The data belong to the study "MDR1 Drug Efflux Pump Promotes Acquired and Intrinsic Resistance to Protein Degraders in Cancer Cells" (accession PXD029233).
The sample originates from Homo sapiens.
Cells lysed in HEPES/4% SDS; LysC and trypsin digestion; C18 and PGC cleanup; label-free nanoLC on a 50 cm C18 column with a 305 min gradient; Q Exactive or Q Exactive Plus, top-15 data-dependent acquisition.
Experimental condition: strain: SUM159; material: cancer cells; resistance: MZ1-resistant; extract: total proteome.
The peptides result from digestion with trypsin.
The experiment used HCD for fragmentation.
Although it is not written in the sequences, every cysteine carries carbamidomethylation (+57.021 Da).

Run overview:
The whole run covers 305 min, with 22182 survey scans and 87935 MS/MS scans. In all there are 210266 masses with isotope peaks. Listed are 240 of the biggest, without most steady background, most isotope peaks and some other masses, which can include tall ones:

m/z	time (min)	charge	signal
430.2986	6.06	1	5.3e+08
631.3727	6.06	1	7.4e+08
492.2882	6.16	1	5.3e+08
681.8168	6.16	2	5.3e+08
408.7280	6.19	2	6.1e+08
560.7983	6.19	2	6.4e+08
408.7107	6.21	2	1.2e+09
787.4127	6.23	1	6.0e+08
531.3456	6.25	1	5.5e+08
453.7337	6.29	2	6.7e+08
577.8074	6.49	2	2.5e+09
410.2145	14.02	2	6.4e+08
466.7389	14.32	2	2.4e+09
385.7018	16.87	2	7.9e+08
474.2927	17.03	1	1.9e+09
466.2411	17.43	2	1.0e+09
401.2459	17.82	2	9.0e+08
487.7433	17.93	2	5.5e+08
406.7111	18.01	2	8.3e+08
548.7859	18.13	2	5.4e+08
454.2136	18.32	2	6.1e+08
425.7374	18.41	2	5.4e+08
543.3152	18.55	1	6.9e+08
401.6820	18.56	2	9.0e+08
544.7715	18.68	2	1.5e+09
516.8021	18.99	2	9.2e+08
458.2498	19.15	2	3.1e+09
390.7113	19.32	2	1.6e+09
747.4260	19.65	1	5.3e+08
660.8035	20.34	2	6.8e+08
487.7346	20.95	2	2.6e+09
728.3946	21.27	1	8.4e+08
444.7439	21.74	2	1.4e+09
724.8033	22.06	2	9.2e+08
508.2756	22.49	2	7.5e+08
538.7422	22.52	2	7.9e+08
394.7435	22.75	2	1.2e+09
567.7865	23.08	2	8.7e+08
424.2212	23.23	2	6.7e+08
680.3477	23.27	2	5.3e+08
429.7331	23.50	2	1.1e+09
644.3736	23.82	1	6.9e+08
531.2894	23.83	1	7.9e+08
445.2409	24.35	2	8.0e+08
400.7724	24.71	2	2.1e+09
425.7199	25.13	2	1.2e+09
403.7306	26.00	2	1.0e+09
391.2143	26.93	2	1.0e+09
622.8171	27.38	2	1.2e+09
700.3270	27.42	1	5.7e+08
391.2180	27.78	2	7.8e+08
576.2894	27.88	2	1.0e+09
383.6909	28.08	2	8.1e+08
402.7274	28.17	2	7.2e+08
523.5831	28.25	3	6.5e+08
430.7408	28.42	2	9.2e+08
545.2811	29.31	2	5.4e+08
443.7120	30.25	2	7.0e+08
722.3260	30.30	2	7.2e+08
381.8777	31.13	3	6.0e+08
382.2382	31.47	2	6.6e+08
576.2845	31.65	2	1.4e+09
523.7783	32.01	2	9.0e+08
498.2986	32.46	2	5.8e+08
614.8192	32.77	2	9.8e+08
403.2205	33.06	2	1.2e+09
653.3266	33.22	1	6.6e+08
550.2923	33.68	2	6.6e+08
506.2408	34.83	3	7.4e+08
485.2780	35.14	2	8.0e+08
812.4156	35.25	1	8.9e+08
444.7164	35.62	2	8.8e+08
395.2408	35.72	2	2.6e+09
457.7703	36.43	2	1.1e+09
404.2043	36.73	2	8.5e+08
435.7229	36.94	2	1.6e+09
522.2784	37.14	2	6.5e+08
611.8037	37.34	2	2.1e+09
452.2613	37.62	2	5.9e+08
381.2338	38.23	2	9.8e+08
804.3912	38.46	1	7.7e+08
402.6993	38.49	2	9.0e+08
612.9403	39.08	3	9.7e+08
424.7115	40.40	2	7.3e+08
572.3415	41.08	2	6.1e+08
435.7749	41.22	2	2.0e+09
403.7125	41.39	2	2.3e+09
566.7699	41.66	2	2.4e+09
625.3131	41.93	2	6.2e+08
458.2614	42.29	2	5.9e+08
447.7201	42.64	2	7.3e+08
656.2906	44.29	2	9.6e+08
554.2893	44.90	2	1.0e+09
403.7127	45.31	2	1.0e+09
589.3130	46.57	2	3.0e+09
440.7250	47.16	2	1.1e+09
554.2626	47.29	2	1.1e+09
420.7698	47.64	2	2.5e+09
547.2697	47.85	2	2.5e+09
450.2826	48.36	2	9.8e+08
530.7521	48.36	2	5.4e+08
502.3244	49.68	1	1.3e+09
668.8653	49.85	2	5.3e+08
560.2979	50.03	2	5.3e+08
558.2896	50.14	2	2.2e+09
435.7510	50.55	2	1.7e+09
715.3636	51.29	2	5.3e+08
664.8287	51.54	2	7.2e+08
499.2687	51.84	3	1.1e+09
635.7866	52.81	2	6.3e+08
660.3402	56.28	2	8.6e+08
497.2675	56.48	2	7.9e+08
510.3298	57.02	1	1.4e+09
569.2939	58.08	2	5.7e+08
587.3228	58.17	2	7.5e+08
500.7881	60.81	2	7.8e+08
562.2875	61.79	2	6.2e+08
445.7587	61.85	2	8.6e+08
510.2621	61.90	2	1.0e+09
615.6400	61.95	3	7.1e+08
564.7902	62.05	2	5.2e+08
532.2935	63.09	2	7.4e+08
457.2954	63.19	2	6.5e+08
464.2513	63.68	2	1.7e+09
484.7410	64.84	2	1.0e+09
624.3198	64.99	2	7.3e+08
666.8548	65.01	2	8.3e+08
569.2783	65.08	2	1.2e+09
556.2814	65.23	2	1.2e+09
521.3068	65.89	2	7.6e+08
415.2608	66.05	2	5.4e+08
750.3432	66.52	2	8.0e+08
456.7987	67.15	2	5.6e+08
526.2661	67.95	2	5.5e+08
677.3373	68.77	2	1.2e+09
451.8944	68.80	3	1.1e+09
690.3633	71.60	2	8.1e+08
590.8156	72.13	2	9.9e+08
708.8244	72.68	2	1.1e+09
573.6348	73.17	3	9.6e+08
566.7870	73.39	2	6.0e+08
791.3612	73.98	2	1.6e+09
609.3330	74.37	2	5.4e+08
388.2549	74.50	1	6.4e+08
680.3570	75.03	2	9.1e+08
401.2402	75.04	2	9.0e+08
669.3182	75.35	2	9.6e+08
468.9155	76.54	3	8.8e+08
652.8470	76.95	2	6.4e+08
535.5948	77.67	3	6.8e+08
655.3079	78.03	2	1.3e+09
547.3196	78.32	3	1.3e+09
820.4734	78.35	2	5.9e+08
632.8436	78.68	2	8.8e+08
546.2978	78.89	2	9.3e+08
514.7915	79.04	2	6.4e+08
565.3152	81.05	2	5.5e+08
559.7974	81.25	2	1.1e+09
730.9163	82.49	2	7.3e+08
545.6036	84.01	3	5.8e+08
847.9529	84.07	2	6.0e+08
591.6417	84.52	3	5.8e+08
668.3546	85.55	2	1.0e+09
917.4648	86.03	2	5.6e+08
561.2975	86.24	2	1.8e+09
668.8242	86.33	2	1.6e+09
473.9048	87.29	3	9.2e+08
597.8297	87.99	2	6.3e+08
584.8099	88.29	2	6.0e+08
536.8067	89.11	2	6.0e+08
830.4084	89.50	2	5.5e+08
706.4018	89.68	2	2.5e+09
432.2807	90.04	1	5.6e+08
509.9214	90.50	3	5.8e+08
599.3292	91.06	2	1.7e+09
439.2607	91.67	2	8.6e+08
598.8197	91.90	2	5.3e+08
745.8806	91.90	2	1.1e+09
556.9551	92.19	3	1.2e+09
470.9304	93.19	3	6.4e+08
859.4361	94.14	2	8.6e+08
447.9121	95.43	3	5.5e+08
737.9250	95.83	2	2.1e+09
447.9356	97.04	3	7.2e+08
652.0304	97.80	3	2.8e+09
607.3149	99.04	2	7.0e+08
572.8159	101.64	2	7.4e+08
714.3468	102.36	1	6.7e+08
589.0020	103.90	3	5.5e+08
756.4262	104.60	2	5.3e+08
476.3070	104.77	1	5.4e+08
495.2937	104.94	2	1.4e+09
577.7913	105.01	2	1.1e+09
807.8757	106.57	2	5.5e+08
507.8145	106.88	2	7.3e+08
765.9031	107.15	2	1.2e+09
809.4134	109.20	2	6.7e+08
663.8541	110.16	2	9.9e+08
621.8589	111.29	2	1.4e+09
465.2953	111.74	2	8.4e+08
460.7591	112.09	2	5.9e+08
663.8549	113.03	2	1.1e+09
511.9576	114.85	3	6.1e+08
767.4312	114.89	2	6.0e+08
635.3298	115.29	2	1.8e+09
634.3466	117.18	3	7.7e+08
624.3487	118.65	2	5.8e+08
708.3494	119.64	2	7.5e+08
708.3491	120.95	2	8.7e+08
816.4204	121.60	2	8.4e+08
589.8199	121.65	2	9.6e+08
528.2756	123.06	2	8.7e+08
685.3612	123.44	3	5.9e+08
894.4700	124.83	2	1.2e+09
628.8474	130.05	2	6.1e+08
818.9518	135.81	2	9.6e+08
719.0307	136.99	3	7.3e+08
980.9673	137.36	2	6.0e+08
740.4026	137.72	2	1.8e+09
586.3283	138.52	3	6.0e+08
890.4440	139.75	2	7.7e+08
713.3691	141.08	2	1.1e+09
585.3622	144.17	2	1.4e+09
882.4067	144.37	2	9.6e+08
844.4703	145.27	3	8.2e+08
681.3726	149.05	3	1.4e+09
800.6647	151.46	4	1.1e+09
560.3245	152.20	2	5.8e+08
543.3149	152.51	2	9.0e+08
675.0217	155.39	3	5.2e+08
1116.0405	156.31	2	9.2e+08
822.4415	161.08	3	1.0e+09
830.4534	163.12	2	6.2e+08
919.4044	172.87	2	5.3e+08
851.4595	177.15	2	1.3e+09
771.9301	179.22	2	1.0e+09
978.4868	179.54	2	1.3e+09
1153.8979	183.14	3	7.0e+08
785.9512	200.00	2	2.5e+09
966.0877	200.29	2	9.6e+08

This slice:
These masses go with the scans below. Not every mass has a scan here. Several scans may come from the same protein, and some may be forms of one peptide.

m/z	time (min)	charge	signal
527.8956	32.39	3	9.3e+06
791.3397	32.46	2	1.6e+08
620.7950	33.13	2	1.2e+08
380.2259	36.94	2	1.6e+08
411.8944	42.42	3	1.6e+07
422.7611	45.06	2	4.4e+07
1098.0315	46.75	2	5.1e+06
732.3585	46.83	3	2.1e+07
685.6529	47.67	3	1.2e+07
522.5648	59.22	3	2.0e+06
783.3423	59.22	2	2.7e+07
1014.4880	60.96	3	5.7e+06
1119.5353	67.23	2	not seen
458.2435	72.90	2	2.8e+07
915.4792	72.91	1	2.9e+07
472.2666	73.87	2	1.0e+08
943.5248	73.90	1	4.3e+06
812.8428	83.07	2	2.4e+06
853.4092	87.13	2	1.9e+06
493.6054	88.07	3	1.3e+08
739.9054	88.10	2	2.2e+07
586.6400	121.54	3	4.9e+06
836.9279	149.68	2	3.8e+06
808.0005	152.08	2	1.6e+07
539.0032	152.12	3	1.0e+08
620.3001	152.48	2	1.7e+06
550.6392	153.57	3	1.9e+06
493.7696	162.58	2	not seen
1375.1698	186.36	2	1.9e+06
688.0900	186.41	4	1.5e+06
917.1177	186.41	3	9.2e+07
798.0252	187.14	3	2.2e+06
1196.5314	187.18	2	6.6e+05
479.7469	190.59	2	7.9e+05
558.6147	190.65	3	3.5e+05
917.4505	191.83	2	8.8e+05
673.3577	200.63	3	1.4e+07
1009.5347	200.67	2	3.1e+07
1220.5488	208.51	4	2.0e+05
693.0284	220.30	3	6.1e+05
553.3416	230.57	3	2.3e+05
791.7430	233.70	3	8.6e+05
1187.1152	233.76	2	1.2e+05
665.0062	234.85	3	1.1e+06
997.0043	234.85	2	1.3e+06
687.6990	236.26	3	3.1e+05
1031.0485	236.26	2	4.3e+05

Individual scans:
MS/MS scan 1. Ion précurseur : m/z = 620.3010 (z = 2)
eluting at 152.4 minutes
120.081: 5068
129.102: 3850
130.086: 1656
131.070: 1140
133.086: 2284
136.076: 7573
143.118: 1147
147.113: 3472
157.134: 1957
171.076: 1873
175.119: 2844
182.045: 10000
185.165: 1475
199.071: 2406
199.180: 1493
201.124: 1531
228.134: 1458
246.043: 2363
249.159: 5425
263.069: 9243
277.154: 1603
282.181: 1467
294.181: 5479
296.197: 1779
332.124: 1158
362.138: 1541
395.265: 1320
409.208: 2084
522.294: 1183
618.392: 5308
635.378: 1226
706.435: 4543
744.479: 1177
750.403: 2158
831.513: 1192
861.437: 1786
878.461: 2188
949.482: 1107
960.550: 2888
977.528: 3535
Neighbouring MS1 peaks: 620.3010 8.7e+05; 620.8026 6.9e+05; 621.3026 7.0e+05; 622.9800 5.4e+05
Annotated peaks:
  120.081 immonium F
  129.102 y(1)-H2O
  130.086 y(1)-NH3
  147.113 y(1)
  199.071 b(2)-CH4SO
  263.069 b(2)
  277.154 y(2)-NH3
  294.181 y(2)
  362.138 b(3)
  409.208 y(3)
  522.294 y(4)
  635.378 y(5)
  750.403 y(6)
  861.437 y(7)-NH3
  878.461 y(7)
  977.528 y(8)
Peptide: DM[Oxidation]VQDLLDFK
Match confidence: 99%
Alternatives: none
Protein: Cullin-4A (CUL4A, Q13619)

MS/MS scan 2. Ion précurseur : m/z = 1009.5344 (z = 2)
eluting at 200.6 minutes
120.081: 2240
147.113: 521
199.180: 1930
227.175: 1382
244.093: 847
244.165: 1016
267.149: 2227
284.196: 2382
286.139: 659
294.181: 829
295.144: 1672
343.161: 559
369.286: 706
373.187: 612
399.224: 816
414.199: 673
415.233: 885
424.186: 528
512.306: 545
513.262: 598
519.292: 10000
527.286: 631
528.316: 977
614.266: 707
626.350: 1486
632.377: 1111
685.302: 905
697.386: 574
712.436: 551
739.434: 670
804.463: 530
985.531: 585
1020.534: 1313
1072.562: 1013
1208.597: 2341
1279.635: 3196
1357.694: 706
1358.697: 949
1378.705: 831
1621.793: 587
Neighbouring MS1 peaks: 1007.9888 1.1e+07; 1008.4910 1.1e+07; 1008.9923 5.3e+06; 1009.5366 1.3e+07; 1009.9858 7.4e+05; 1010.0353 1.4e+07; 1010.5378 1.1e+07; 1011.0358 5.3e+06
Annotated peaks:
  120.081 immonium F
  147.113 y(1)
  199.180 a(2)
  227.175 b(2)
  244.093 internal-DQ
  284.196 b(3)
  286.139 internal-GLD
  294.181 y(2)
  343.161 internal-DQV
  373.187 internal-PGAF
  399.224 internal-IGLD
  414.199 internal-GLDQ
  512.306 b(5)
  519.292 y(5)
  632.377 y(6)
  739.434 b(7)
  804.463 y(8)
  1020.534 y(10)
  1208.597 y(12)
  1279.635 y(13)
  1378.705 y(14)
  1621.793 y(16)
Peptide: IIGLDQVAGMSETALPGAFK
Match confidence: 99%
Alternatives: none
Protein: Myosin-9 (MYH9, P35579)

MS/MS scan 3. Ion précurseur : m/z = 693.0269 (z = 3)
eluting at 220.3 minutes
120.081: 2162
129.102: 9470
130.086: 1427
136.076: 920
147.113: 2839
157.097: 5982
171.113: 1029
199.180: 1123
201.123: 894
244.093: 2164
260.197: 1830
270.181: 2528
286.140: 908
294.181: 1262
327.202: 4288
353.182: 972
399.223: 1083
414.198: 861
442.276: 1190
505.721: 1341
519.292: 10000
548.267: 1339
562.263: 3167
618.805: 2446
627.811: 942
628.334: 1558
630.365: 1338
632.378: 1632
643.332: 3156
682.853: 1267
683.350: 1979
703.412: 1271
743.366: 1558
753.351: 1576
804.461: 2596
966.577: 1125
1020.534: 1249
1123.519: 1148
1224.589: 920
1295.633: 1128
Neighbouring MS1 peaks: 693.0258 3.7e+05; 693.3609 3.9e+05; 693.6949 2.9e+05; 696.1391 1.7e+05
Relative to scan 2, this peptide measures about 59.00 Da heavier. Recurring here: scan 2's y(1), y(2), y(5), y(6), y(8) and y(10).
Annotated peaks:
  120.081 immonium F
  129.102 a(1)
  130.086 y(1)-NH3
  147.113 y(1)
  157.097 b(1)
  171.113 internal-IG
  244.093 internal-DQ
  270.181 b(2)
  286.140 internal-GLD
  294.181 y(2)
  327.202 b(3)
  399.223 internal-IGLD
  414.198 internal-GLDQ
  519.292 y(5)
  632.378 y(6)
  703.412 y(7)
  804.461 y(8)
  1020.534 y(10)
  1224.589 y(12)
  1295.633 y(13)
Peptide: [Carbamyl]-IIGLDQVAGM[Oxidation]SETALPGAFK
Match confidence: 90%
Alternatives: none
Protein: Myosin-9 (MYH9, P35579)

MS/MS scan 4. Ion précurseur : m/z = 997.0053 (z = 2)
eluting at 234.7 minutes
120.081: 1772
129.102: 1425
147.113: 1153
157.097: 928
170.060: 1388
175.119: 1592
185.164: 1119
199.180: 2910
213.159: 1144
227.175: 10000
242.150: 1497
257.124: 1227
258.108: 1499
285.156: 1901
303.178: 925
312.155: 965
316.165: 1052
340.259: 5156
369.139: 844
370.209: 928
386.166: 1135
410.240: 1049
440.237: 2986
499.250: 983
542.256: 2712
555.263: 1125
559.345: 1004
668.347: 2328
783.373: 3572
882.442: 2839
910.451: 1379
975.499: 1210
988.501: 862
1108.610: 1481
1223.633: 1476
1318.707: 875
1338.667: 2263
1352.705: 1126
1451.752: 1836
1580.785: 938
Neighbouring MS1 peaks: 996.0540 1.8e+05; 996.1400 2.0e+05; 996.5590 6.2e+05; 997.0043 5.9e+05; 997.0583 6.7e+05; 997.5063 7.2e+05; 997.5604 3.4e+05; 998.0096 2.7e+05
Annotated peaks:
  129.102 a(1)
  157.097 b(1)
  175.119 y(1)
  185.164 internal-LV-CO
  199.180 internal-LL-CO
  213.159 internal-LV
  227.175 internal-LL
  257.124 internal-QQ
  258.108 internal-QE
  285.156 b(2)
  303.178 y(2)
  386.166 internal-QQE
  440.237 y(3)
  499.250 internal-QQEL
  542.256 b(4)
  555.263 y(4)
  668.347 y(5)
  783.373 y(6)
  882.442 y(7)
  910.451 y(15)-NH3++
  1108.610 y(9)
  1223.633 y(10)
  1338.667 y(11)
  1451.752 y(12)
  1580.785 y(13)
Peptide: [Carbamyl]-LQQELDDLLVDLDHQR
Match confidence: 85%
Alternatives: other (prob. 15%)
Protein: Myosin-9 (MYH9, P35579)

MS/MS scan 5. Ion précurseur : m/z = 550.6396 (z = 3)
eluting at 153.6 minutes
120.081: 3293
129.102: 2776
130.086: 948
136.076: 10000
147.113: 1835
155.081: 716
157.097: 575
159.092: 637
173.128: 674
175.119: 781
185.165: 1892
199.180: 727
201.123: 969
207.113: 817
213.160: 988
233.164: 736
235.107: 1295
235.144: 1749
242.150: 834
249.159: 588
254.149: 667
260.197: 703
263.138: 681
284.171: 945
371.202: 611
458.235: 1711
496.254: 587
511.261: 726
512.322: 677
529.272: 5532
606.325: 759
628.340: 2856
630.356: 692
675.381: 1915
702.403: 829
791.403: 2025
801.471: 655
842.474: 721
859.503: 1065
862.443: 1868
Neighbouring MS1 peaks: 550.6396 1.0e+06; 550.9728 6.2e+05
Annotated peaks:
  129.102 y(1)-H2O
  130.086 y(1)-NH3
  136.076 immonium Y
  147.113 y(1)
  185.165 internal-VI-CO
  207.113 internal-AY-CO
  213.160 internal-VI
  235.107 internal-AY
  235.144 internal-YV-CO
  242.150 internal-IQ
  254.149 b(2)-NH3
  263.138 internal-YV
  284.171 y(2)
  371.202 y(3)
  458.235 y(4)
  511.261 y(5)-H2O
  512.322 b(4)
  529.272 y(5)
  628.340 y(6)
  675.381 b(5)
  791.403 y(7)
  842.474 b(7)-NH3
  859.503 b(7)
  862.443 y(8)
Peptide: [Carbamyl]-KVIQYLAYVASSHK
Match confidence: 90%
Alternatives: none
Protein: Myosin-9 (MYH9, P35579)

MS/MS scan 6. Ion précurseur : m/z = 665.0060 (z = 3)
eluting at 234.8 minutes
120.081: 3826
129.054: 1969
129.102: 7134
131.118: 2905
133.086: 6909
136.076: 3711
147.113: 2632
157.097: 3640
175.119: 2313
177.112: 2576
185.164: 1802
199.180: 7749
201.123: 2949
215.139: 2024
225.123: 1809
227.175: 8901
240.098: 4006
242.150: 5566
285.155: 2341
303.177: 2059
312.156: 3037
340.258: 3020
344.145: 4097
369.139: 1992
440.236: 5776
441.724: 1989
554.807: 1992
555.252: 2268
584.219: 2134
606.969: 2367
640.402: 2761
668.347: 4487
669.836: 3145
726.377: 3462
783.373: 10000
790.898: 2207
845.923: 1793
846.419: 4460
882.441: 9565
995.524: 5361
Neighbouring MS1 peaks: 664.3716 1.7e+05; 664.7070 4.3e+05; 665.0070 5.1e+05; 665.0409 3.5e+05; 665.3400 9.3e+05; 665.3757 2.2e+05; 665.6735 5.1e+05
The same neutral mass as scan 4, in a different charge state and at about the same time. Recurring here: that scan's b(1), b(2), y(1), y(2), y(3), y(5), y(6) and y(7).
Annotated peaks:
  129.102 a(1)
  157.097 b(1)
  175.119 y(1)
  199.180 internal-LL-CO
  227.175 internal-LL
  285.155 b(2)
  303.177 y(2)
  344.145 internal-LDD
  440.236 y(3)
  441.724 y(7)++
  554.807 y(9)++
  668.347 y(5)
  669.836 y(11)++
  726.377 y(12)++
  783.373 y(6)
  790.898 y(13)++
  845.923 b(14)++
  846.419 y(14)-NH3++
  882.441 y(7)
  995.524 y(8)
Peptide: [Carbamyl]-LQQELDDLLVDLDHQR
Match confidence: 75%
Alternatives: other (prob. 25%)
Protein: Myosin-9 (MYH9, P35579), if the peptide is right

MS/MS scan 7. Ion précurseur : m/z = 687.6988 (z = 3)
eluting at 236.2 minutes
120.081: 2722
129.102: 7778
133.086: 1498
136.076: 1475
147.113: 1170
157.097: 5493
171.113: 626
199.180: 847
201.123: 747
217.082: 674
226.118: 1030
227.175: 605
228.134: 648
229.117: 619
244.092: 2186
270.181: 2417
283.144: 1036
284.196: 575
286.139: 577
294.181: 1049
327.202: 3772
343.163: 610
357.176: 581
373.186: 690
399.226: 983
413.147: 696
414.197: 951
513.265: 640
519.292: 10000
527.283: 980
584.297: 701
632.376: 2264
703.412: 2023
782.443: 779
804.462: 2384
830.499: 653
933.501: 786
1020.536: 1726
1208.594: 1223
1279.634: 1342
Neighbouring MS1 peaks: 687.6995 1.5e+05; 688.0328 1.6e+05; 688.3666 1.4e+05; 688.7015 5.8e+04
Against scan 3, this peptide measures about 15.98 Da lighter. Recurring here: that scan's b(3), y(1), y(2), y(5), y(6), y(7), y(8) and y(10). Shifted by that mass: scan 3's y(12) to 1208.594, y(13) to 1279.634.
Annotated peaks:
  120.081 immonium F
  129.102 a(1)
  147.113 y(1)
  157.097 b(1)
  171.113 internal-IG
  201.123 internal-LD-CO
  217.082 internal-SE
  226.118 internal-PGA
  228.134 internal-QV
  229.117 internal-LD
  244.092 internal-DQ
  270.181 b(2)
  284.196 internal-IGL
  286.139 internal-GLD
  294.181 y(2)
  327.202 b(3)
  343.163 internal-DQV
  357.176 internal-LDQ
  373.186 internal-PGAF
  399.226 internal-IGLD
  414.197 internal-GLDQ
  519.292 y(5)
  632.376 y(6)
  703.412 y(7)
  782.443 b(7)
  804.462 y(8)
  933.501 y(9)
  1020.536 y(10)
  1208.594 y(12)
  1279.634 y(13)
Peptide: [Carbamyl]-IIGLDQVAGMSETALPGAFK
Match confidence: 90%
Alternatives: none
Protein: Myosin-9 (MYH9, P35579)

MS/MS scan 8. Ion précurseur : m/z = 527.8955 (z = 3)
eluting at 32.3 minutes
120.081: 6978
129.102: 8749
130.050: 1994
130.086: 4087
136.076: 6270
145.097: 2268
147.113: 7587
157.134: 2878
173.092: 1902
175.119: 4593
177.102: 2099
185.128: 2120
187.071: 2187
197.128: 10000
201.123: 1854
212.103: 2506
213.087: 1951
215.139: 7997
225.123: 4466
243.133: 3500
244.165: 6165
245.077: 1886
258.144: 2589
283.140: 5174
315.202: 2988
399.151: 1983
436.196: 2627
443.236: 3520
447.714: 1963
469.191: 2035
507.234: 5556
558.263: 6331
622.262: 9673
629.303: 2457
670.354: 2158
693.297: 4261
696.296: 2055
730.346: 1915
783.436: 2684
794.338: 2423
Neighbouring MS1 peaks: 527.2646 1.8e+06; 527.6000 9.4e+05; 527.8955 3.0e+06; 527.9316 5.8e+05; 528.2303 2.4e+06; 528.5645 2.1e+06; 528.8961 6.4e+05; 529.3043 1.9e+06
Annotated peaks:
  175.119 y(1)
  215.139 a(2)
  225.123 b(2)-H2O
  243.133 b(2)
  436.196 y(3)
  443.236 y(4)-CH4SO
  469.191 b(4)-H2O
  507.234 y(4)
  558.263 y(5)-CH4SO
  622.262 y(5)
  629.303 y(6)-CH4SO
  693.297 y(6)
  730.346 y(7)-CH4SO
  794.338 y(7)
Peptide: ELEDATETADAM[Oxidation]NR
Match confidence: 99%
Alternatives: none
Protein: Myosin-9 (MYH9, P35579)

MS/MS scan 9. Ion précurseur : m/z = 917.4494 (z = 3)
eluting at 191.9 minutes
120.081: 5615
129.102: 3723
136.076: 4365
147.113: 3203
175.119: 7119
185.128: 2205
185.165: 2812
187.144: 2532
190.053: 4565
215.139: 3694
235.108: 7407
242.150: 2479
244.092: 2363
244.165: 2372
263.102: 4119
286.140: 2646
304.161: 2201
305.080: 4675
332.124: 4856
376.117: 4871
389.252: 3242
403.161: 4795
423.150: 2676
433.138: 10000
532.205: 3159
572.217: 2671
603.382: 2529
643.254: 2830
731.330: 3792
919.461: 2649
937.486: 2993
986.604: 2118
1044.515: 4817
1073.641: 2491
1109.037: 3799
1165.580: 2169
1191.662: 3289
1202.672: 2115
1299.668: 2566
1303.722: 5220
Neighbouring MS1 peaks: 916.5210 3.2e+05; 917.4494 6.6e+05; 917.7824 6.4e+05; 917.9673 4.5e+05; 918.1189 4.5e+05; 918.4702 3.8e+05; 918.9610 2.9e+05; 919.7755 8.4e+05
Annotated peaks:
  120.081 immonium F
  129.102 y(1)-H2O
  147.113 y(1)
  235.108 a(2)
  263.102 b(2)
  332.124 b(3)-H2O
  403.161 b(4)-H2O
  1044.515 y(17)++
  1109.037 y(18)++
  1165.580 y(19)++
Peptide: DFSALESQLQDTQELLQEEN[Deamidated]RQK
Match confidence: 25%
Alternatives: DFSALESQLQDTQELLQEENRQ[Deamidated]K (prob. 5%); DFSALESQLQDTQELLQ[Deamidated]EENRQK (prob. 5%); DFSALESQLQ[Deamidated]DTQELLQEENRQK (prob. 5%); other (prob. 60%)
The fragments leave the site open.
Protein: Myosin-9 (MYH9, P35579), if the peptide is right

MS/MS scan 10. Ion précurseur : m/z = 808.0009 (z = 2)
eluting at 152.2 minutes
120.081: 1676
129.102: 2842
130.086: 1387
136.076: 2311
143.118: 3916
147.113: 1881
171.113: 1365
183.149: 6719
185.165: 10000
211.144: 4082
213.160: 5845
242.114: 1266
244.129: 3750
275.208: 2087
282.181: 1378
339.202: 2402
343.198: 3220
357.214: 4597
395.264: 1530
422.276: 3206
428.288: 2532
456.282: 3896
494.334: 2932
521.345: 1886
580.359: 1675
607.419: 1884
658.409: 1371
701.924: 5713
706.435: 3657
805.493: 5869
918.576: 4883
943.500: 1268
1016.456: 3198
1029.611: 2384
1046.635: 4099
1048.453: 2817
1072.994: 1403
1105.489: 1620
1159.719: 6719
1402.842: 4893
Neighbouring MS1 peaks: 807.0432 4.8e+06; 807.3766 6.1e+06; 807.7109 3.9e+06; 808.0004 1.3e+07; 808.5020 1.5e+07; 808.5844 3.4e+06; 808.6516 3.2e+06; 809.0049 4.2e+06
Annotated peaks:
  120.081 immonium F
  129.102 y(1)-H2O
  130.086 y(1)-NH3
  143.118 internal-LG-CO
  147.113 y(1)
  171.113 internal-LG
  185.165 a(2)
  213.160 b(2)
  244.129 internal-SGV
  275.208 y(2)
  282.181 b(3)-H2O
  339.202 b(4)-H2O
  357.214 b(4)
  422.276 y(3)
  428.288 a(5)
  456.282 b(5)
  521.345 y(4)
  580.359 y(10)++
  658.409 y(12)++
  701.924 y(13)++
  805.493 y(7)
  918.576 y(8)
  1029.611 y(9)-NH3
  1046.635 y(9)
  1159.719 y(10)
  1402.842 y(13)
Peptide: VISGVLQLGNIVFKK
Match confidence: 99%
Alternatives: none
Protein: Myosin-9 (MYH9, P35579)

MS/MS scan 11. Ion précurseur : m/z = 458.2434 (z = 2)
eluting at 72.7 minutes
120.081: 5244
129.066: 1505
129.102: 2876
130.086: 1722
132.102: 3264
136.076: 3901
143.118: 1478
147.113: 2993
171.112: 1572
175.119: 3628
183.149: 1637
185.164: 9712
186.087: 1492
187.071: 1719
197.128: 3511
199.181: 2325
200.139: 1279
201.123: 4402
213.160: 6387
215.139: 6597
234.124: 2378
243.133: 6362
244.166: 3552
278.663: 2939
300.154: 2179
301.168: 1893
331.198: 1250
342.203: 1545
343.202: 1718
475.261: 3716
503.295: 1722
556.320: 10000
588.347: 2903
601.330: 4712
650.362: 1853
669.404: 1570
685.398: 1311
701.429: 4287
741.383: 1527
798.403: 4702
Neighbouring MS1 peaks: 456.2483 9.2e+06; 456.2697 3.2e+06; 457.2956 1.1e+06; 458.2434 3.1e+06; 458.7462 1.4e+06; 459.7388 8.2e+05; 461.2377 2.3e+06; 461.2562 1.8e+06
Annotated peaks:
  132.102 y(1)
  185.164 a(2)
  213.160 b(2)
  243.133 y(2)-NH3
  300.154 y(3)-NH3
  342.203 b(3)
  798.403 y(8)-H2O
Peptide: VLEAGEGQL
Match confidence: 85%
Alternatives: other (prob. 15%)
Protein: P antigen family member 5 (PAGE5, Q96GU1)

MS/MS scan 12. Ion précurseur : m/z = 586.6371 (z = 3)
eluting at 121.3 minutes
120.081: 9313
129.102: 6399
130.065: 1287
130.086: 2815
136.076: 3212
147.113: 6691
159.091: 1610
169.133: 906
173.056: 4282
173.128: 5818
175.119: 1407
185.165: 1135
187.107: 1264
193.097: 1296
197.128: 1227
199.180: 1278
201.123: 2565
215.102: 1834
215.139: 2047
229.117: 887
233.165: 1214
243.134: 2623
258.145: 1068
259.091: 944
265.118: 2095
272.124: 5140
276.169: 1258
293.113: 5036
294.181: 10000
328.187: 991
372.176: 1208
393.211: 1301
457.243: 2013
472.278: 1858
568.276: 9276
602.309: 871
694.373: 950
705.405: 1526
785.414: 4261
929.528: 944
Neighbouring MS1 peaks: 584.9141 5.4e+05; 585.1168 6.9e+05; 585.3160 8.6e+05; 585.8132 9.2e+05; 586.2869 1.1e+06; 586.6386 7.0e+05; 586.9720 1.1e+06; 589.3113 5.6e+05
Annotated peaks:
  129.102 y(1)-H2O
  130.086 y(1)-NH3
  136.076 immonium Y
  147.113 y(1)
  159.091 immonium W
  602.309 y(9)++
  694.373 y(11)++
Peptide: GGQQALLQHWSEYIK
Match confidence: 60%
Alternatives: other (prob. 40%)
Protein: Cullin-4A (CUL4A, Q13619), if the peptide is right

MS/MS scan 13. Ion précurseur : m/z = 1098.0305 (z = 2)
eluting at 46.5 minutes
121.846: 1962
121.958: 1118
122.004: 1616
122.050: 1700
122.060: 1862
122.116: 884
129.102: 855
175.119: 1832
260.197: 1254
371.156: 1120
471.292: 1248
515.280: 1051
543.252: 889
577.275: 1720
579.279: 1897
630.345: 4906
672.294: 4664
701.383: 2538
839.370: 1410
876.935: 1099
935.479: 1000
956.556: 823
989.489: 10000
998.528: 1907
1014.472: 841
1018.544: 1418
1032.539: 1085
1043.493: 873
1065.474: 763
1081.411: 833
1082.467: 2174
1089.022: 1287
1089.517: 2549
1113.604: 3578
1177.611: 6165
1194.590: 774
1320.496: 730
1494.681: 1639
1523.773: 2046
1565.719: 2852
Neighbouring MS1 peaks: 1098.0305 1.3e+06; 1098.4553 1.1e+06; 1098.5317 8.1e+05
Annotated peaks:
  129.102 y(1)-H2O
  260.197 y(2)
  371.156 internal-PSGE
  515.280 y(5)-H2O
  543.252 b(4)
  630.345 y(6)
  672.294 b(5)
  701.383 y(7)
  1082.467 b(9)
  1089.022 precursor-H2O++
  1089.517 precursor-NH3++
  1494.681 b(13)
  1523.773 y(15)
  1565.719 b(14)
Peptide: RQEEEPPTDNQGIAPSGEIK
Match confidence: 90%
Alternatives: none
Protein: P antigen family member 5 (PAGE5, Q96GU1)

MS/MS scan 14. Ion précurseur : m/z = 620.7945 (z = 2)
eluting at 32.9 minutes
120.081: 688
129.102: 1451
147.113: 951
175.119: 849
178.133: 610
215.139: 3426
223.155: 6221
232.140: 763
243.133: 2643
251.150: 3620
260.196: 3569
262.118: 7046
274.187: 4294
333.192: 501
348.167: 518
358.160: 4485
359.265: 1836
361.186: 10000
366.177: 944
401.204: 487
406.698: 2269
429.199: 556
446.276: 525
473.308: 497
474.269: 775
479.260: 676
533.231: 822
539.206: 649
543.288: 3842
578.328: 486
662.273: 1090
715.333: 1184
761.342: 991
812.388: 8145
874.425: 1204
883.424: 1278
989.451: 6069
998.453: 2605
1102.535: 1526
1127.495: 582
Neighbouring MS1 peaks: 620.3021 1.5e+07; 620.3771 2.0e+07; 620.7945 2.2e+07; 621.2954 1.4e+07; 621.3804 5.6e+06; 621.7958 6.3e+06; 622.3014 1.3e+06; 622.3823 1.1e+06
Annotated peaks:
  175.119 y(1)
  215.139 a(2)
  243.133 b(2)
  274.187 y(2)
  358.160 b(3)
  401.204 a(4)
  406.698 y(8)++
  429.199 b(4)
  539.206 internal-PGDGPD
  543.288 y(5)
  715.333 y(7)
  812.388 y(8)
  883.424 y(9)
  998.453 y(10)
  1127.495 y(11)
Peptide: IEDAPGDGPDVR
Match confidence: 99%
Alternatives: none
Protein: P antigen family member 5 (PAGE5, Q96GU1)

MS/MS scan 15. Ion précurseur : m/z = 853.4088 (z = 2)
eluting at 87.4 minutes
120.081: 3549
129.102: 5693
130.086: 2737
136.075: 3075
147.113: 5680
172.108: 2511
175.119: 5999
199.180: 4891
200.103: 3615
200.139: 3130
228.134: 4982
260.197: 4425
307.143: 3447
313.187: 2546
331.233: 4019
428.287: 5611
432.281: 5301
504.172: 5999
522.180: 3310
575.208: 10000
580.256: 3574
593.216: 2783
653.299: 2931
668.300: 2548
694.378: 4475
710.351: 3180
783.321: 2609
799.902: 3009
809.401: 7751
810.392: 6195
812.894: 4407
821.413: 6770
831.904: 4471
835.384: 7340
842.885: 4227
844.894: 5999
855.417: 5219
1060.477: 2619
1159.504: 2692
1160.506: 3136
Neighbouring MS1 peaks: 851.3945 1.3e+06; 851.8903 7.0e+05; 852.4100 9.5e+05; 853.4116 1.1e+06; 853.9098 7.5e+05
Annotated peaks: none made
Peptide: no peptide assigned

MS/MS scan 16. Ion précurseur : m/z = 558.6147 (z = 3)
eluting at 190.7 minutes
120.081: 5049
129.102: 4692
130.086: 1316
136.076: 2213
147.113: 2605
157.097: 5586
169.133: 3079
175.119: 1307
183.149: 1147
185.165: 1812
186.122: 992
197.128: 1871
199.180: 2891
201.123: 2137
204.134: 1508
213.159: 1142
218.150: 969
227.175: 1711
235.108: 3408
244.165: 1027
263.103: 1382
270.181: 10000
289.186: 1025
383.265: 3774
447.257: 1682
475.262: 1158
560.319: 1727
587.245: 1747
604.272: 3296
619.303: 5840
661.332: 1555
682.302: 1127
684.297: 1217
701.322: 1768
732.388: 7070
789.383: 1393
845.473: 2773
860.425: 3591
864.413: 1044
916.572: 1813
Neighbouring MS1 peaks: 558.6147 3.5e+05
Annotated peaks:
  120.081 immonium F
  129.102 y(1)-H2O
  130.086 y(1)-NH3
  147.113 y(1)
  201.123 y(2)-NH3
  218.150 y(2)
  235.108 a(2)
  263.103 b(2)
  289.186 y(3)
  475.262 y(4)
  587.245 b(5)-NH3
  604.272 b(5)
  661.332 y(6)
  684.297 b(6)-NH3
  701.322 b(6)
  789.383 y(7)
  860.425 y(8)
Peptide: N[Deamidated]FINNPLAQADWAAK
Match confidence: 95%
Alternatives: none
Protein: Myosin-9 (MYH9, P35579)

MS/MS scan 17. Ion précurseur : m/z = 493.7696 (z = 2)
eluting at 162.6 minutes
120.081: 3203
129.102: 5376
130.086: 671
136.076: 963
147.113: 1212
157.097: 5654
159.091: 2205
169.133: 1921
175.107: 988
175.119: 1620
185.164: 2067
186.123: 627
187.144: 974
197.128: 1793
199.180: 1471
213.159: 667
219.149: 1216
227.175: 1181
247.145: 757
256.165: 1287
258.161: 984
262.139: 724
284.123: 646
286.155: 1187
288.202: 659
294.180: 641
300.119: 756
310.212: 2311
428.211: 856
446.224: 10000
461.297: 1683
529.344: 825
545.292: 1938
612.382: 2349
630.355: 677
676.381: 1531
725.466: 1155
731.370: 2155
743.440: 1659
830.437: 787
Annotated peaks:
  129.102 a(1)
  130.086 y(1)-NH3
  147.113 y(1)
  157.097 b(1)
  159.091 immonium W
  169.133 internal-VP-CO
  197.128 internal-VP
  256.165 b(2)
  258.161 internal-VW-CO
  262.139 y(2)
  286.155 internal-VW
  300.119 internal-PSD
  428.211 y(4)-H2O
  446.224 y(4)
  545.292 y(5)
  731.370 y(6)
  830.437 y(7)
Peptide: [Carbamyl]-LVWVPSDK
Match confidence: 90%
Alternatives: none
Protein: Myosin-9 (MYH9, P35579)

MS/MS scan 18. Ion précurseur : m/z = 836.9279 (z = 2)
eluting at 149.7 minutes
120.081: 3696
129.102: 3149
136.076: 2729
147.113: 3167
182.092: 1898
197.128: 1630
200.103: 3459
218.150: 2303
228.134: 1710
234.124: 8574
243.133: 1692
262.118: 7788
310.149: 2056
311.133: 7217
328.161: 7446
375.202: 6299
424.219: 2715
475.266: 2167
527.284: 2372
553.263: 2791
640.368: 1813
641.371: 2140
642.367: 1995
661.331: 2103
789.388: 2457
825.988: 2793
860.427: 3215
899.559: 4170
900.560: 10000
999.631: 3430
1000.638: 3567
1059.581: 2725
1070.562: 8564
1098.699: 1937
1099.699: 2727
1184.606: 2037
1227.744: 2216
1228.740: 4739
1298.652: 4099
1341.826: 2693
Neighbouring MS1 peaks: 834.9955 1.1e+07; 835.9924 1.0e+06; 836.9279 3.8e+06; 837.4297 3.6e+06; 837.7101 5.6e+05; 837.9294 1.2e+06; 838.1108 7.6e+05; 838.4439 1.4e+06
Relative to scan 16, the neutral mass is about 0.98 Da lighter. The peaks in common include scan 16's y(1), y(2), y(4), y(6), y(7) and y(8). Shifted by that mass: that scan's b(2) to 262.118.
Annotated peaks:
  120.081 immonium F
  129.102 y(1)-H2O
  147.113 y(1)
  218.150 y(2)
  234.124 a(2)
  262.118 b(2)
  375.202 b(3)
  475.266 y(4)
  661.331 y(6)
  789.388 y(7)
  860.427 y(8)
  1070.562 y(10)
  1184.606 y(11)
  1298.652 y(12)
Peptide: NFINNPLAQADWAAK
Match confidence: 99%
Alternatives: none
Protein: Myosin-9 (MYH9, P35579)

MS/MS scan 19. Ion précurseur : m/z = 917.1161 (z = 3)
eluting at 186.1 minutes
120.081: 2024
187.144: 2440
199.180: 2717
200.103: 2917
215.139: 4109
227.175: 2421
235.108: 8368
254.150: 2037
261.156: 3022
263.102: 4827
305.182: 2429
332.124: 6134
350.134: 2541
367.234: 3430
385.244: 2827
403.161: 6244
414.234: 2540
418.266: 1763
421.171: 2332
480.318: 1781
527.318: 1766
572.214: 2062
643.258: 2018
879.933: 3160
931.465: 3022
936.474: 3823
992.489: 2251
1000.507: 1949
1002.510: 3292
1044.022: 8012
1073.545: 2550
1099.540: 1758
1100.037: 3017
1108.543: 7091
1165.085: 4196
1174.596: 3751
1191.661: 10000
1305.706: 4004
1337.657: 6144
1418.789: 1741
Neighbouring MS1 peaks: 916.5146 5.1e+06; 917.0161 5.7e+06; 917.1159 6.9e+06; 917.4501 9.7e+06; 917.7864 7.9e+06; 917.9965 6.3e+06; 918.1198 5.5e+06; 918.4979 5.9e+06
Annotated peaks:
  120.081 immonium F
  235.108 a(2)
  263.102 b(2)
  332.124 b(3)-H2O
  350.134 b(3)
  403.161 b(4)-H2O
  421.171 b(4)
  879.933 y(14)++
  931.465 y(7)
  936.474 y(15)++
  1000.507 y(16)++
  1044.022 y(17)++
  1099.540 y(18)-H2O++
  1100.037 y(18)-NH3++
  1108.543 y(18)++
  1165.085 y(19)++
Peptide: DFSALESQLQDTQELLQEENRQK
Match confidence: 90%
Alternatives: none
Protein: Myosin-9 (MYH9, P35579)
Probably mixed in: LLGTIYTAAEEIEAVGGK/2 at m/z 918.00, with b(2) 227.175, y(3) 261.156, b(4) 385.244, y(10) 1002.510, y(11) 1073.545, y(12) 1174.596, y(13) 1337.657

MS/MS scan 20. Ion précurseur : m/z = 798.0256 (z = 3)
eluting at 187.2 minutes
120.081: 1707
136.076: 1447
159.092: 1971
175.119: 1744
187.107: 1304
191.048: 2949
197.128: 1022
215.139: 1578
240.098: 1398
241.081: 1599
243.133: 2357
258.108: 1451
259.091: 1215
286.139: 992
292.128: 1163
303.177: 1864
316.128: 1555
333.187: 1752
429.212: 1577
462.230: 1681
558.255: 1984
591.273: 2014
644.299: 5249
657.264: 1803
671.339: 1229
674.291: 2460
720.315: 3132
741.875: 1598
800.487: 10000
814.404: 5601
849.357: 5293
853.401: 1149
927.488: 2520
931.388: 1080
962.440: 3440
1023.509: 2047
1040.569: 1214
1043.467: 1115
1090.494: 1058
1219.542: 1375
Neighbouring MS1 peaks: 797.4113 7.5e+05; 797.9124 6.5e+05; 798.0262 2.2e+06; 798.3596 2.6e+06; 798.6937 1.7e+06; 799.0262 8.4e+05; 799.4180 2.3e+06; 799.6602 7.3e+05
Annotated peaks:
  175.119 y(1)
  191.048 b(1)
  333.187 y(3)
  462.230 y(4)
  591.273 y(5)
  657.264 b(5)-NH3
  674.291 b(5)
  720.315 y(6)
  849.357 y(7)
  931.388 b(7)
  962.440 y(8)
  1090.494 y(9)
  1219.542 y(10)
Peptide: [Carbamyl]-M[Oxidation]QQNIQELEEQLEEEESAR
Match confidence: 85%
Alternatives: other (prob. 15%)
Protein: Myosin-9 (MYH9, P35579)

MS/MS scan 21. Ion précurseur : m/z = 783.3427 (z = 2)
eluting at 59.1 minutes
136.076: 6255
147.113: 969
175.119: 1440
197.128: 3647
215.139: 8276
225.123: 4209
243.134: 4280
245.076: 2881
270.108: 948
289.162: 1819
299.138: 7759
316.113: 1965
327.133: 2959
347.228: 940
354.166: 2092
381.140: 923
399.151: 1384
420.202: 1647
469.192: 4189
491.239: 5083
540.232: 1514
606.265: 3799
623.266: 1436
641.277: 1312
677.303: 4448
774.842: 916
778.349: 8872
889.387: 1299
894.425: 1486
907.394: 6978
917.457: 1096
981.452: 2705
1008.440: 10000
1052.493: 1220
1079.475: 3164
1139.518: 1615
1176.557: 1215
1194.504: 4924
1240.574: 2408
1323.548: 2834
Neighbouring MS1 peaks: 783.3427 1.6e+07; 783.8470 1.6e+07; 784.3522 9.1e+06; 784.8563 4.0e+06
Against scan 8, this peptide measures about 15.99 Da lighter. Recurring here: that scan's b(2) and y(1). Moved by the same mass: scan 8's y(3) to 420.202, y(4) to 491.239, y(5) to 606.265, y(6) to 677.303, y(7) to 778.349.
Annotated peaks:
  175.119 y(1)
  215.139 a(2)
  225.123 b(2)-H2O
  243.134 b(2)
  245.076 internal-ED
  289.162 y(2)
  316.113 internal-EDA
  354.166 b(3)-H2O
  420.202 y(3)
  469.192 b(4)-H2O
  491.239 y(4)
  540.232 b(5)-H2O
  606.265 y(5)
  641.277 b(6)-H2O
  677.303 y(6)
  778.349 y(7)
  907.394 y(8)
  1008.440 y(9)
  1079.475 y(10)
  1194.504 y(11)
  1323.548 y(12)
Peptide: ELEDATETADAMNR
Match confidence: 99%
Alternatives: none
Protein: Myosin-9 (MYH9, P35579)
Probably mixed in: YYTSASGDEM[Oxidation]VSLK/2 at m/z 783.85, with y(1) 147.113, b(2) 327.133, y(3) 347.228, y(8) 894.425, y(9) 981.452, y(10) 1052.493, y(11) 1139.518, y(12) 1240.574

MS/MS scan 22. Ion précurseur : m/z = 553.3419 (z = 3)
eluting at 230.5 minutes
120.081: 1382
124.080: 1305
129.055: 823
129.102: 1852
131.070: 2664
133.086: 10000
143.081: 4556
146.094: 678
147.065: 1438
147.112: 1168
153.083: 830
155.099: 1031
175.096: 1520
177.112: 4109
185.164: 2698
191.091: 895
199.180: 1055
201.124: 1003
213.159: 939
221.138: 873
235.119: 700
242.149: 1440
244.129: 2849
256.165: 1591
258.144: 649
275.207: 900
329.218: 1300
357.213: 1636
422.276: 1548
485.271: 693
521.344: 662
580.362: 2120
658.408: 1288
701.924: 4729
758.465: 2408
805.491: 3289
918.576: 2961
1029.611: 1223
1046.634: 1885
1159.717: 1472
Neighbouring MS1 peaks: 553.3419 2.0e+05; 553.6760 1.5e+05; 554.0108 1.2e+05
Against scan 10, the neutral mass is about 43.02 Da heavier. Recurring here: scan 10's y(4), y(7), y(8), y(9), y(10), y(10)++, y(12)++ and y(13)++.
Annotated peaks:
  120.081 immonium F
  129.102 y(1)-H2O
  143.081 b(1)
  147.112 y(1)
  185.164 internal-VL-CO
  201.124 internal-IS
  213.159 internal-VL
  242.149 internal-LQ
  244.129 internal-SGV
  256.165 b(2)
  258.144 internal-ISG
  275.207 y(2)
  357.213 internal-ISGV
  422.276 y(3)
  521.344 y(4)
  580.362 y(10)++
  658.408 y(12)++
  701.924 y(13)++
  758.465 y(14)++
  805.491 y(7)
  918.576 y(8)
  1029.611 y(9)-NH3
  1046.634 y(9)
  1159.717 y(10)
Peptide: [Carbamyl]-VISGVLQLGNIVFKK
Match confidence: 75%
Alternatives: other (prob. 25%)
Protein: Myosin-9 (MYH9, P35579), if the peptide is right

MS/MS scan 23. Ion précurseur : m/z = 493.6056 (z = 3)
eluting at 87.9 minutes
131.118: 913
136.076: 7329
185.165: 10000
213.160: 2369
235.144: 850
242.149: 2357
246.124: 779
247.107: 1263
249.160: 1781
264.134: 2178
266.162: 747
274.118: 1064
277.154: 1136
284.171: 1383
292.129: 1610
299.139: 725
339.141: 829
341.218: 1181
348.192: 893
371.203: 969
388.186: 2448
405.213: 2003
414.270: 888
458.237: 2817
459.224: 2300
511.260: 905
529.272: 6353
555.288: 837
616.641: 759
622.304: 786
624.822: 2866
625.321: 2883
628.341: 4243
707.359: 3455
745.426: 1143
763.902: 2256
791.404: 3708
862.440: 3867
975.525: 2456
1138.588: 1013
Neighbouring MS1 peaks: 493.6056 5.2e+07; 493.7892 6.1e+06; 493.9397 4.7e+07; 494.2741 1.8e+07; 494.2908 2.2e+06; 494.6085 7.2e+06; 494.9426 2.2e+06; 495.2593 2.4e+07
Relative to scan 5, the neutral mass is about 171.10 Da lighter. Shared peaks include scan 5's y(2), y(3), y(4), y(5), y(6), y(7) and y(8). Shifted by that mass: scan 5's b(4) to 341.218 (b(3) here).
Annotated peaks:
  136.076 immonium Y
  185.165 a(2)
  213.160 b(2)
  242.149 internal-IQ
  249.160 internal-YL-CO
  264.134 internal-QY-CO
  266.162 y(2)-H2O
  277.154 internal-YL
  284.171 y(2)
  292.129 internal-QY
  341.218 b(3)
  348.192 internal-YLA
  371.203 y(3)
  405.213 internal-IQY
  458.237 y(4)
  511.260 y(5)-H2O
  529.272 y(5)
  624.822 y(11)-H2O++
  625.321 y(11)-H2O++ 13C
  628.341 y(6)
  791.404 y(7)
  862.440 y(8)
  975.525 y(9)
  1138.588 y(10)
Peptide: VIQYLAYVASSHK
Match confidence: 99%
Alternatives: none
Protein: Myosin-9 (MYH9, P35579)

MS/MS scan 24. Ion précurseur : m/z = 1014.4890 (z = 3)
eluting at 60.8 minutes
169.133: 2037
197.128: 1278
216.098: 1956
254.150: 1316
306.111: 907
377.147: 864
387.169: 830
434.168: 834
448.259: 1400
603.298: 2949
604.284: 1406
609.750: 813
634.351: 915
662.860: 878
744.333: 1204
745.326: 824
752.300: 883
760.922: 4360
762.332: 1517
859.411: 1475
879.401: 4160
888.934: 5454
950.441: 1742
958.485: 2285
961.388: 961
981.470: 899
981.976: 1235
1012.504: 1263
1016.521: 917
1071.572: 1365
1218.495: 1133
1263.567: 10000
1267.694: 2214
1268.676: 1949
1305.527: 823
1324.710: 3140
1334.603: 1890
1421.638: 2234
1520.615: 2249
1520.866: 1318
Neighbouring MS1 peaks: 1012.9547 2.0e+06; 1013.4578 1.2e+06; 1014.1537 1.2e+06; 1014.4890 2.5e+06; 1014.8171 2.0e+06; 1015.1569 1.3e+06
Annotated peaks:
  216.098 b(2)
  254.150 internal-PVG
  603.298 y(5)
  609.750 b(11)++
  634.351 y(11)++
  662.860 y(12)++
  752.300 b(14)-NH3++
  760.922 y(14)++
  859.411 y(7)
  958.485 y(8)
  961.388 b(9)
  1071.572 y(9)
  1218.495 b(11)
  1267.694 y(11)
  1305.527 b(12)
  1324.710 y(12)
  1520.615 b(14)
Peptide: SQSSERGNDQESSQPVGPVIVQQPTEEK selected as M+1
Match confidence: 90%
Alternatives: none
Protein: P antigen family member 5 (PAGE5, Q96GU1)

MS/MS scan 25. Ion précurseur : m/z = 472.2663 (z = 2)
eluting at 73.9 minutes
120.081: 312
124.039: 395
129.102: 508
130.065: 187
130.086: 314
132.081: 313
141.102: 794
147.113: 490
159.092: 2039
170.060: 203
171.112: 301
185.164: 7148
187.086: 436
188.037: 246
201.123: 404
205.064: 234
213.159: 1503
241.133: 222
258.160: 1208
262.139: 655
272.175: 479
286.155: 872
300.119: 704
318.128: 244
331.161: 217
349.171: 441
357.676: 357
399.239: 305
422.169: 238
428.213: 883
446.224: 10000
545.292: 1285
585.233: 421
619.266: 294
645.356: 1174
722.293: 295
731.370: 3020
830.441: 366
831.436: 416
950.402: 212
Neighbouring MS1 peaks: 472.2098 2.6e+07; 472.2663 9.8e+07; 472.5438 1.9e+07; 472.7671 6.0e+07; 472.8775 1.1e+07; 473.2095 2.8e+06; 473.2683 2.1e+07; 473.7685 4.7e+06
Relative to scan 17, the neutral mass is about 43.01 Da lighter. The peaks in common include scan 17's y(1), y(2), y(4), y(5), y(6) and y(7). Moved by the same mass: scan 17's b(2) to 213.159.
Annotated peaks:
  129.102 y(1)-H2O
  130.086 y(1)-NH3
  147.113 y(1)
  159.092 immonium W
  185.164 a(2)
  213.159 b(2)
  258.160 internal-VW-CO
  262.139 y(2)
  286.155 internal-VW
  300.119 internal-PSD
  331.161 y(3)-H2O
  349.171 y(3)
  357.676 y(6)-NH3++
  399.239 b(3)
  428.213 y(4)-H2O
  446.224 y(4)
  545.292 y(5)
  731.370 y(6)
  830.441 y(7)
Peptide: LVWVPSDK
Match confidence: 99%
Alternatives: none
Protein: Myosin-9 (MYH9, P35579)

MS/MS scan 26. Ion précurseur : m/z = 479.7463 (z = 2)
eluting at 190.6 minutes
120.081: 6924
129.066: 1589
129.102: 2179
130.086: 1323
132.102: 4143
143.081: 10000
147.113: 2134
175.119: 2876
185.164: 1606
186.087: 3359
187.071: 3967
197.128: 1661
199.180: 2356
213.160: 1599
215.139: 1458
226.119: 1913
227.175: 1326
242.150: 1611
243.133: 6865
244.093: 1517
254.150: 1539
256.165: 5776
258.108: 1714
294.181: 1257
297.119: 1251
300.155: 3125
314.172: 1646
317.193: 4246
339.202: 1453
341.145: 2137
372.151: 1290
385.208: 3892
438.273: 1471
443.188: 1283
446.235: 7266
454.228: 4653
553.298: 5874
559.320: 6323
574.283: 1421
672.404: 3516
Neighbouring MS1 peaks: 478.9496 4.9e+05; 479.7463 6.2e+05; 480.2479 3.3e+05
Against scan 11, the neutral mass is about 43.01 Da heavier. Recurring here: scan 11's y(1). Moved by the same mass: that scan's b(2) to 256.165, b(3) to 385.208.
Annotated peaks:
  132.102 y(1)
  143.081 b(1)
  242.150 y(2)-H2O
  243.133 y(2)-NH3
  244.093 internal-GEG
  256.165 b(2)
  258.108 internal-EAG
  300.155 y(3)-NH3
  314.172 internal-LEA
  372.151 internal-GEGQ
  385.208 b(3)
  574.283 y(6)
Peptide: [Carbamyl]-VLEAGEGQL
Match confidence: 90%
Alternatives: none
Protein: P antigen family member 5 (PAGE5, Q96GU1)

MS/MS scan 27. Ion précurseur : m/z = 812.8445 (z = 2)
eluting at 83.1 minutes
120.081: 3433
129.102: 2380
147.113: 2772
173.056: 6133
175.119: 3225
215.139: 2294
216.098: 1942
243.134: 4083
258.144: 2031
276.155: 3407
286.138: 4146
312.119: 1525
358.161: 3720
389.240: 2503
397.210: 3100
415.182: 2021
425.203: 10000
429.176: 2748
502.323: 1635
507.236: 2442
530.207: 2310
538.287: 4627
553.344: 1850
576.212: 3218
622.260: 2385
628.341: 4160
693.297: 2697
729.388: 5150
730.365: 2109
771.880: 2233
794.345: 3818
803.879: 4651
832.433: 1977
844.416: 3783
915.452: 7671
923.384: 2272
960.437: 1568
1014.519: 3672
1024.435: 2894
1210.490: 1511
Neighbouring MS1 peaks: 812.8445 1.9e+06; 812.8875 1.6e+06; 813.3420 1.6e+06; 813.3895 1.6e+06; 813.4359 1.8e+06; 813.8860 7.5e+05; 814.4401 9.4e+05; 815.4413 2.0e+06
Relative to scan 8, the neutral mass is about 43.01 Da heavier. Recurring here: that scan's y(1), y(4), y(5), y(6) and y(7). Shifted by that mass: that scan's b(2) to 286.138.
Annotated peaks:
  173.056 b(1)
  175.119 y(1)
  258.144 a(2)
  286.138 b(2)
  358.161 internal-LED
  415.182 b(3)
  507.236 y(4)
  530.207 b(4)
  622.260 y(5)
  693.297 y(6)
  794.345 y(7)
  923.384 y(8)
  960.437 y(9)-CH4SO
  1024.435 y(9)
  1210.490 y(11)
Peptide: [Carbamyl]-ELEDATETADAM[Oxidation]NR
Match confidence: 90%
Alternatives: none
Protein: Myosin-9 (MYH9, P35579)

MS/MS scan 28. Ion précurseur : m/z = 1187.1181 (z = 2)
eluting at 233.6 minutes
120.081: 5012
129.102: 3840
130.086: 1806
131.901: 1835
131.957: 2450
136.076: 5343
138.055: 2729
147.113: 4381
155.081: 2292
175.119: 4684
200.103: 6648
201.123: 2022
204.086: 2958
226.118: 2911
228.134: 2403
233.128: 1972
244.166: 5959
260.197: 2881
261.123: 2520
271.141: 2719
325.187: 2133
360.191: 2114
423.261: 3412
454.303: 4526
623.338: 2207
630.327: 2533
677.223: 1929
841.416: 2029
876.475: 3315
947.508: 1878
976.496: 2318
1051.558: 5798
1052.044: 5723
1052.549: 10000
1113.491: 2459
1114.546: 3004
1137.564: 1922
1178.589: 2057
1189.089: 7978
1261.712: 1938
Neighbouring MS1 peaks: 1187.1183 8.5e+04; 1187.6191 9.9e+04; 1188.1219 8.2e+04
Annotated peaks:
  120.081 immonium F
  129.102 y(1)-H2O
  130.086 y(1)-NH3
  136.076 immonium Y
  147.113 y(1)
  155.081 internal-GP
  200.103 b(3)
  201.123 internal-SL
  226.118 internal-AGP
  228.134 internal-VQ
  233.128 internal-PY-CO
  260.197 y(2)
  261.123 internal-PY
  271.141 b(4)
  325.187 internal-AGPV
  360.191 internal-PYV
  423.261 y(3)
  623.338 y(5)
  630.327 b(7)
  876.475 y(8)
  947.508 y(9)
  976.496 b(10)
  1052.044 y(19)++
  1052.549 y(19)++ 13C
  1113.491 b(11)
  1178.589 precursor-NH3++
Peptide: AGAAPYVQAFDSLLAGPVAEYLK with a sodium ion in place of a proton (+21.982 Da) (unlocalised)
Match confidence: 90%
Alternatives: none
Protein: Adenylyl cyclase-associated protein 1 (CAP1, Q01518)

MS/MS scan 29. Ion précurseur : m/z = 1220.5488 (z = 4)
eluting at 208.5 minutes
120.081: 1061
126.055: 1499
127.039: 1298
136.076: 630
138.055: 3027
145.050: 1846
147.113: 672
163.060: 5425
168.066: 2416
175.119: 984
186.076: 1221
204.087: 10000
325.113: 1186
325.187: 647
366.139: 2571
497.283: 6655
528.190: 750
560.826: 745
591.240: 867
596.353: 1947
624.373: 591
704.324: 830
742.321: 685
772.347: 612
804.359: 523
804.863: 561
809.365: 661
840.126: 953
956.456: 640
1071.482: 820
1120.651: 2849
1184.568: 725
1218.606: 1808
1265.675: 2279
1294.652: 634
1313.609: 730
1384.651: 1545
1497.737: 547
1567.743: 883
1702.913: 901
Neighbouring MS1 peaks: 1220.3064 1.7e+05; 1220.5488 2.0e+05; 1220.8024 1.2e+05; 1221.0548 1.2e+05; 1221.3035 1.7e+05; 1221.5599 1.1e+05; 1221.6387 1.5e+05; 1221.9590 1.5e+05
Annotated peaks: none made
Peptide: no reliable match

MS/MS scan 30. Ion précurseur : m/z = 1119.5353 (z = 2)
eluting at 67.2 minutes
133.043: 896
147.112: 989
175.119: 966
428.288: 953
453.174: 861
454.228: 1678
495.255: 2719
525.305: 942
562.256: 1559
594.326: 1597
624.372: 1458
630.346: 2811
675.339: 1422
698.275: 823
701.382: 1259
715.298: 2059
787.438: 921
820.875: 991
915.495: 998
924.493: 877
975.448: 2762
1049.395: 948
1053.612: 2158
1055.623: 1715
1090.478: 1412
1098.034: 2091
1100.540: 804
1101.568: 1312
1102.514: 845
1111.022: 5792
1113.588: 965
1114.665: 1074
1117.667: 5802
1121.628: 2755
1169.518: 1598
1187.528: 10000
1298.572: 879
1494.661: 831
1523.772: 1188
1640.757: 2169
Annotated peaks:
  147.112 y(1)
  630.346 y(6)
  698.275 b(5)-NH3
  701.382 y(7)
  715.298 b(5)
  1111.022 precursor-NH3++
  1113.588 y(11)
  1523.772 y(15)
Peptide: [Carbamyl]-RQEEEPPTDNQGIAPSGEIK
Match confidence: 40%
Alternatives: other (prob. 60%)
Protein: P antigen family member 5 (PAGE5, Q96GU1), if the peptide is right

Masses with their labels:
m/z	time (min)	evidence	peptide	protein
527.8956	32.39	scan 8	ELEDATETADAM[Oxidation]NR	MYH9
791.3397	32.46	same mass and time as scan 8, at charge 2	ELEDATETADAM[Oxidation]NR	MYH9
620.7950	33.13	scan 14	IEDAPGDGPDVR	PAGE5
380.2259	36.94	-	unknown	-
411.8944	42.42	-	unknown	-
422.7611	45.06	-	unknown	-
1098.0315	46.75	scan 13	RQEEEPPTDNQGIAPSGEIK	PAGE5
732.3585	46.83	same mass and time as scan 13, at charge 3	RQEEEPPTDNQGIAPSGEIK	PAGE5
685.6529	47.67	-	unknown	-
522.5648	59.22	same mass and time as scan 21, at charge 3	ELEDATETADAMNR	MYH9
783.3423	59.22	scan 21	ELEDATETADAMNR	MYH9
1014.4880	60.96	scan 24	SQSSERGNDQESSQPVGPVIVQQPTEEK selected as M+1	PAGE5
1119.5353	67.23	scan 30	[Carbamyl]-RQEEEPPTDNQGIAPSGEIK (only a guess)	PAGE5, if the peptide is right
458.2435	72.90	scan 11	VLEAGEGQL	PAGE5
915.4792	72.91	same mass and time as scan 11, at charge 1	VLEAGEGQL	PAGE5
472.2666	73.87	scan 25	LVWVPSDK	MYH9
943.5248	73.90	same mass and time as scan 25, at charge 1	LVWVPSDK	MYH9
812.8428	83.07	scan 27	[Carbamyl]-ELEDATETADAM[Oxidation]NR	MYH9
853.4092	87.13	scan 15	unknown	-
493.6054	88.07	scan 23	VIQYLAYVASSHK	MYH9
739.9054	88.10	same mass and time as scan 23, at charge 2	VIQYLAYVASSHK	MYH9
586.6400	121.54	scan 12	GGQQALLQHWSEYIK (uncertain)	CUL4A, if the peptide is right
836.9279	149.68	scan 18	NFINNPLAQADWAAK	MYH9
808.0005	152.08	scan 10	VISGVLQLGNIVFKK	MYH9
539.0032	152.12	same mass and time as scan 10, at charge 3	VISGVLQLGNIVFKK	MYH9
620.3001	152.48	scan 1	DM[Oxidation]VQDLLDFK	CUL4A
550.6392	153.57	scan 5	[Carbamyl]-KVIQYLAYVASSHK	MYH9
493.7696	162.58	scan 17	[Carbamyl]-LVWVPSDK	MYH9
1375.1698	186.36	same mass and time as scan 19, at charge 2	DFSALESQLQDTQELLQEENRQK	MYH9
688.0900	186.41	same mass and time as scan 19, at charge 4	DFSALESQLQDTQELLQEENRQK	MYH9
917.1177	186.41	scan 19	DFSALESQLQDTQELLQEENRQK	MYH9
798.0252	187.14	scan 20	[Carbamyl]-M[Oxidation]QQNIQELEEQLEEEESAR	MYH9
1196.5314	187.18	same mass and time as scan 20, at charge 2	[Carbamyl]-M[Oxidation]QQNIQELEEQLEEEESAR	MYH9
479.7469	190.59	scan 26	[Carbamyl]-VLEAGEGQL	PAGE5
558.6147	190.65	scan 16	N[Deamidated]FINNPLAQADWAAK	MYH9
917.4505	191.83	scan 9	DFSALESQLQDTQELLQEEN[Deamidated]RQK (only a guess)	MYH9, if the peptide is right
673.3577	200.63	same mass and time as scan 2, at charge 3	IIGLDQVAGMSETALPGAFK	MYH9
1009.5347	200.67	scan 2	IIGLDQVAGMSETALPGAFK	MYH9
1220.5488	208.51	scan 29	unknown	-
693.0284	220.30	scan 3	[Carbamyl]-IIGLDQVAGM[Oxidation]SETALPGAFK	MYH9
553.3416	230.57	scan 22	[Carbamyl]-VISGVLQLGNIVFKK (uncertain)	MYH9, if the peptide is right
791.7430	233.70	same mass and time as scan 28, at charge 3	AGAAPYVQAFDSLLAGPVAEYLK, carrying a sodium ion in place of a proton (+21.982 Da) at an undetermined site	CAP1
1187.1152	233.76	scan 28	AGAAPYVQAFDSLLAGPVAEYLK, carrying a sodium ion in place of a proton (+21.982 Da) at an undetermined site	CAP1
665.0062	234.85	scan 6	[Carbamyl]-LQQELDDLLVDLDHQR (uncertain)	MYH9, if the peptide is right
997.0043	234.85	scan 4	[Carbamyl]-LQQELDDLLVDLDHQR	MYH9
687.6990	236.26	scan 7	[Carbamyl]-IIGLDQVAGMSETALPGAFK	MYH9
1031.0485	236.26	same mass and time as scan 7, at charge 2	[Carbamyl]-IIGLDQVAGMSETALPGAFK	MYH9

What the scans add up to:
- Scans 2, 3, 4, 5, 7, 8, 10, 16, 17, 18, 19, 20, 21, 23, 25 and 27: 10 peptides of Myosin-9 (MYH9, P35579). These scans cover residues 15-29, 31-38, 186-199, 342-356, 618-637, 941-959, 1302-1324, 1418-1433 and 1899-1912 of its 1960 residues. Scans 6, 9 and 22 may belong here too.
- Scans 11, 13, 14, 24 and 26: 4 peptides of P antigen family member 5 (PAGE5, Q96GU1). These scans cover residues 28-75, 99-110 and 122-130 of its 130 residues. Scan 30 may belong here too.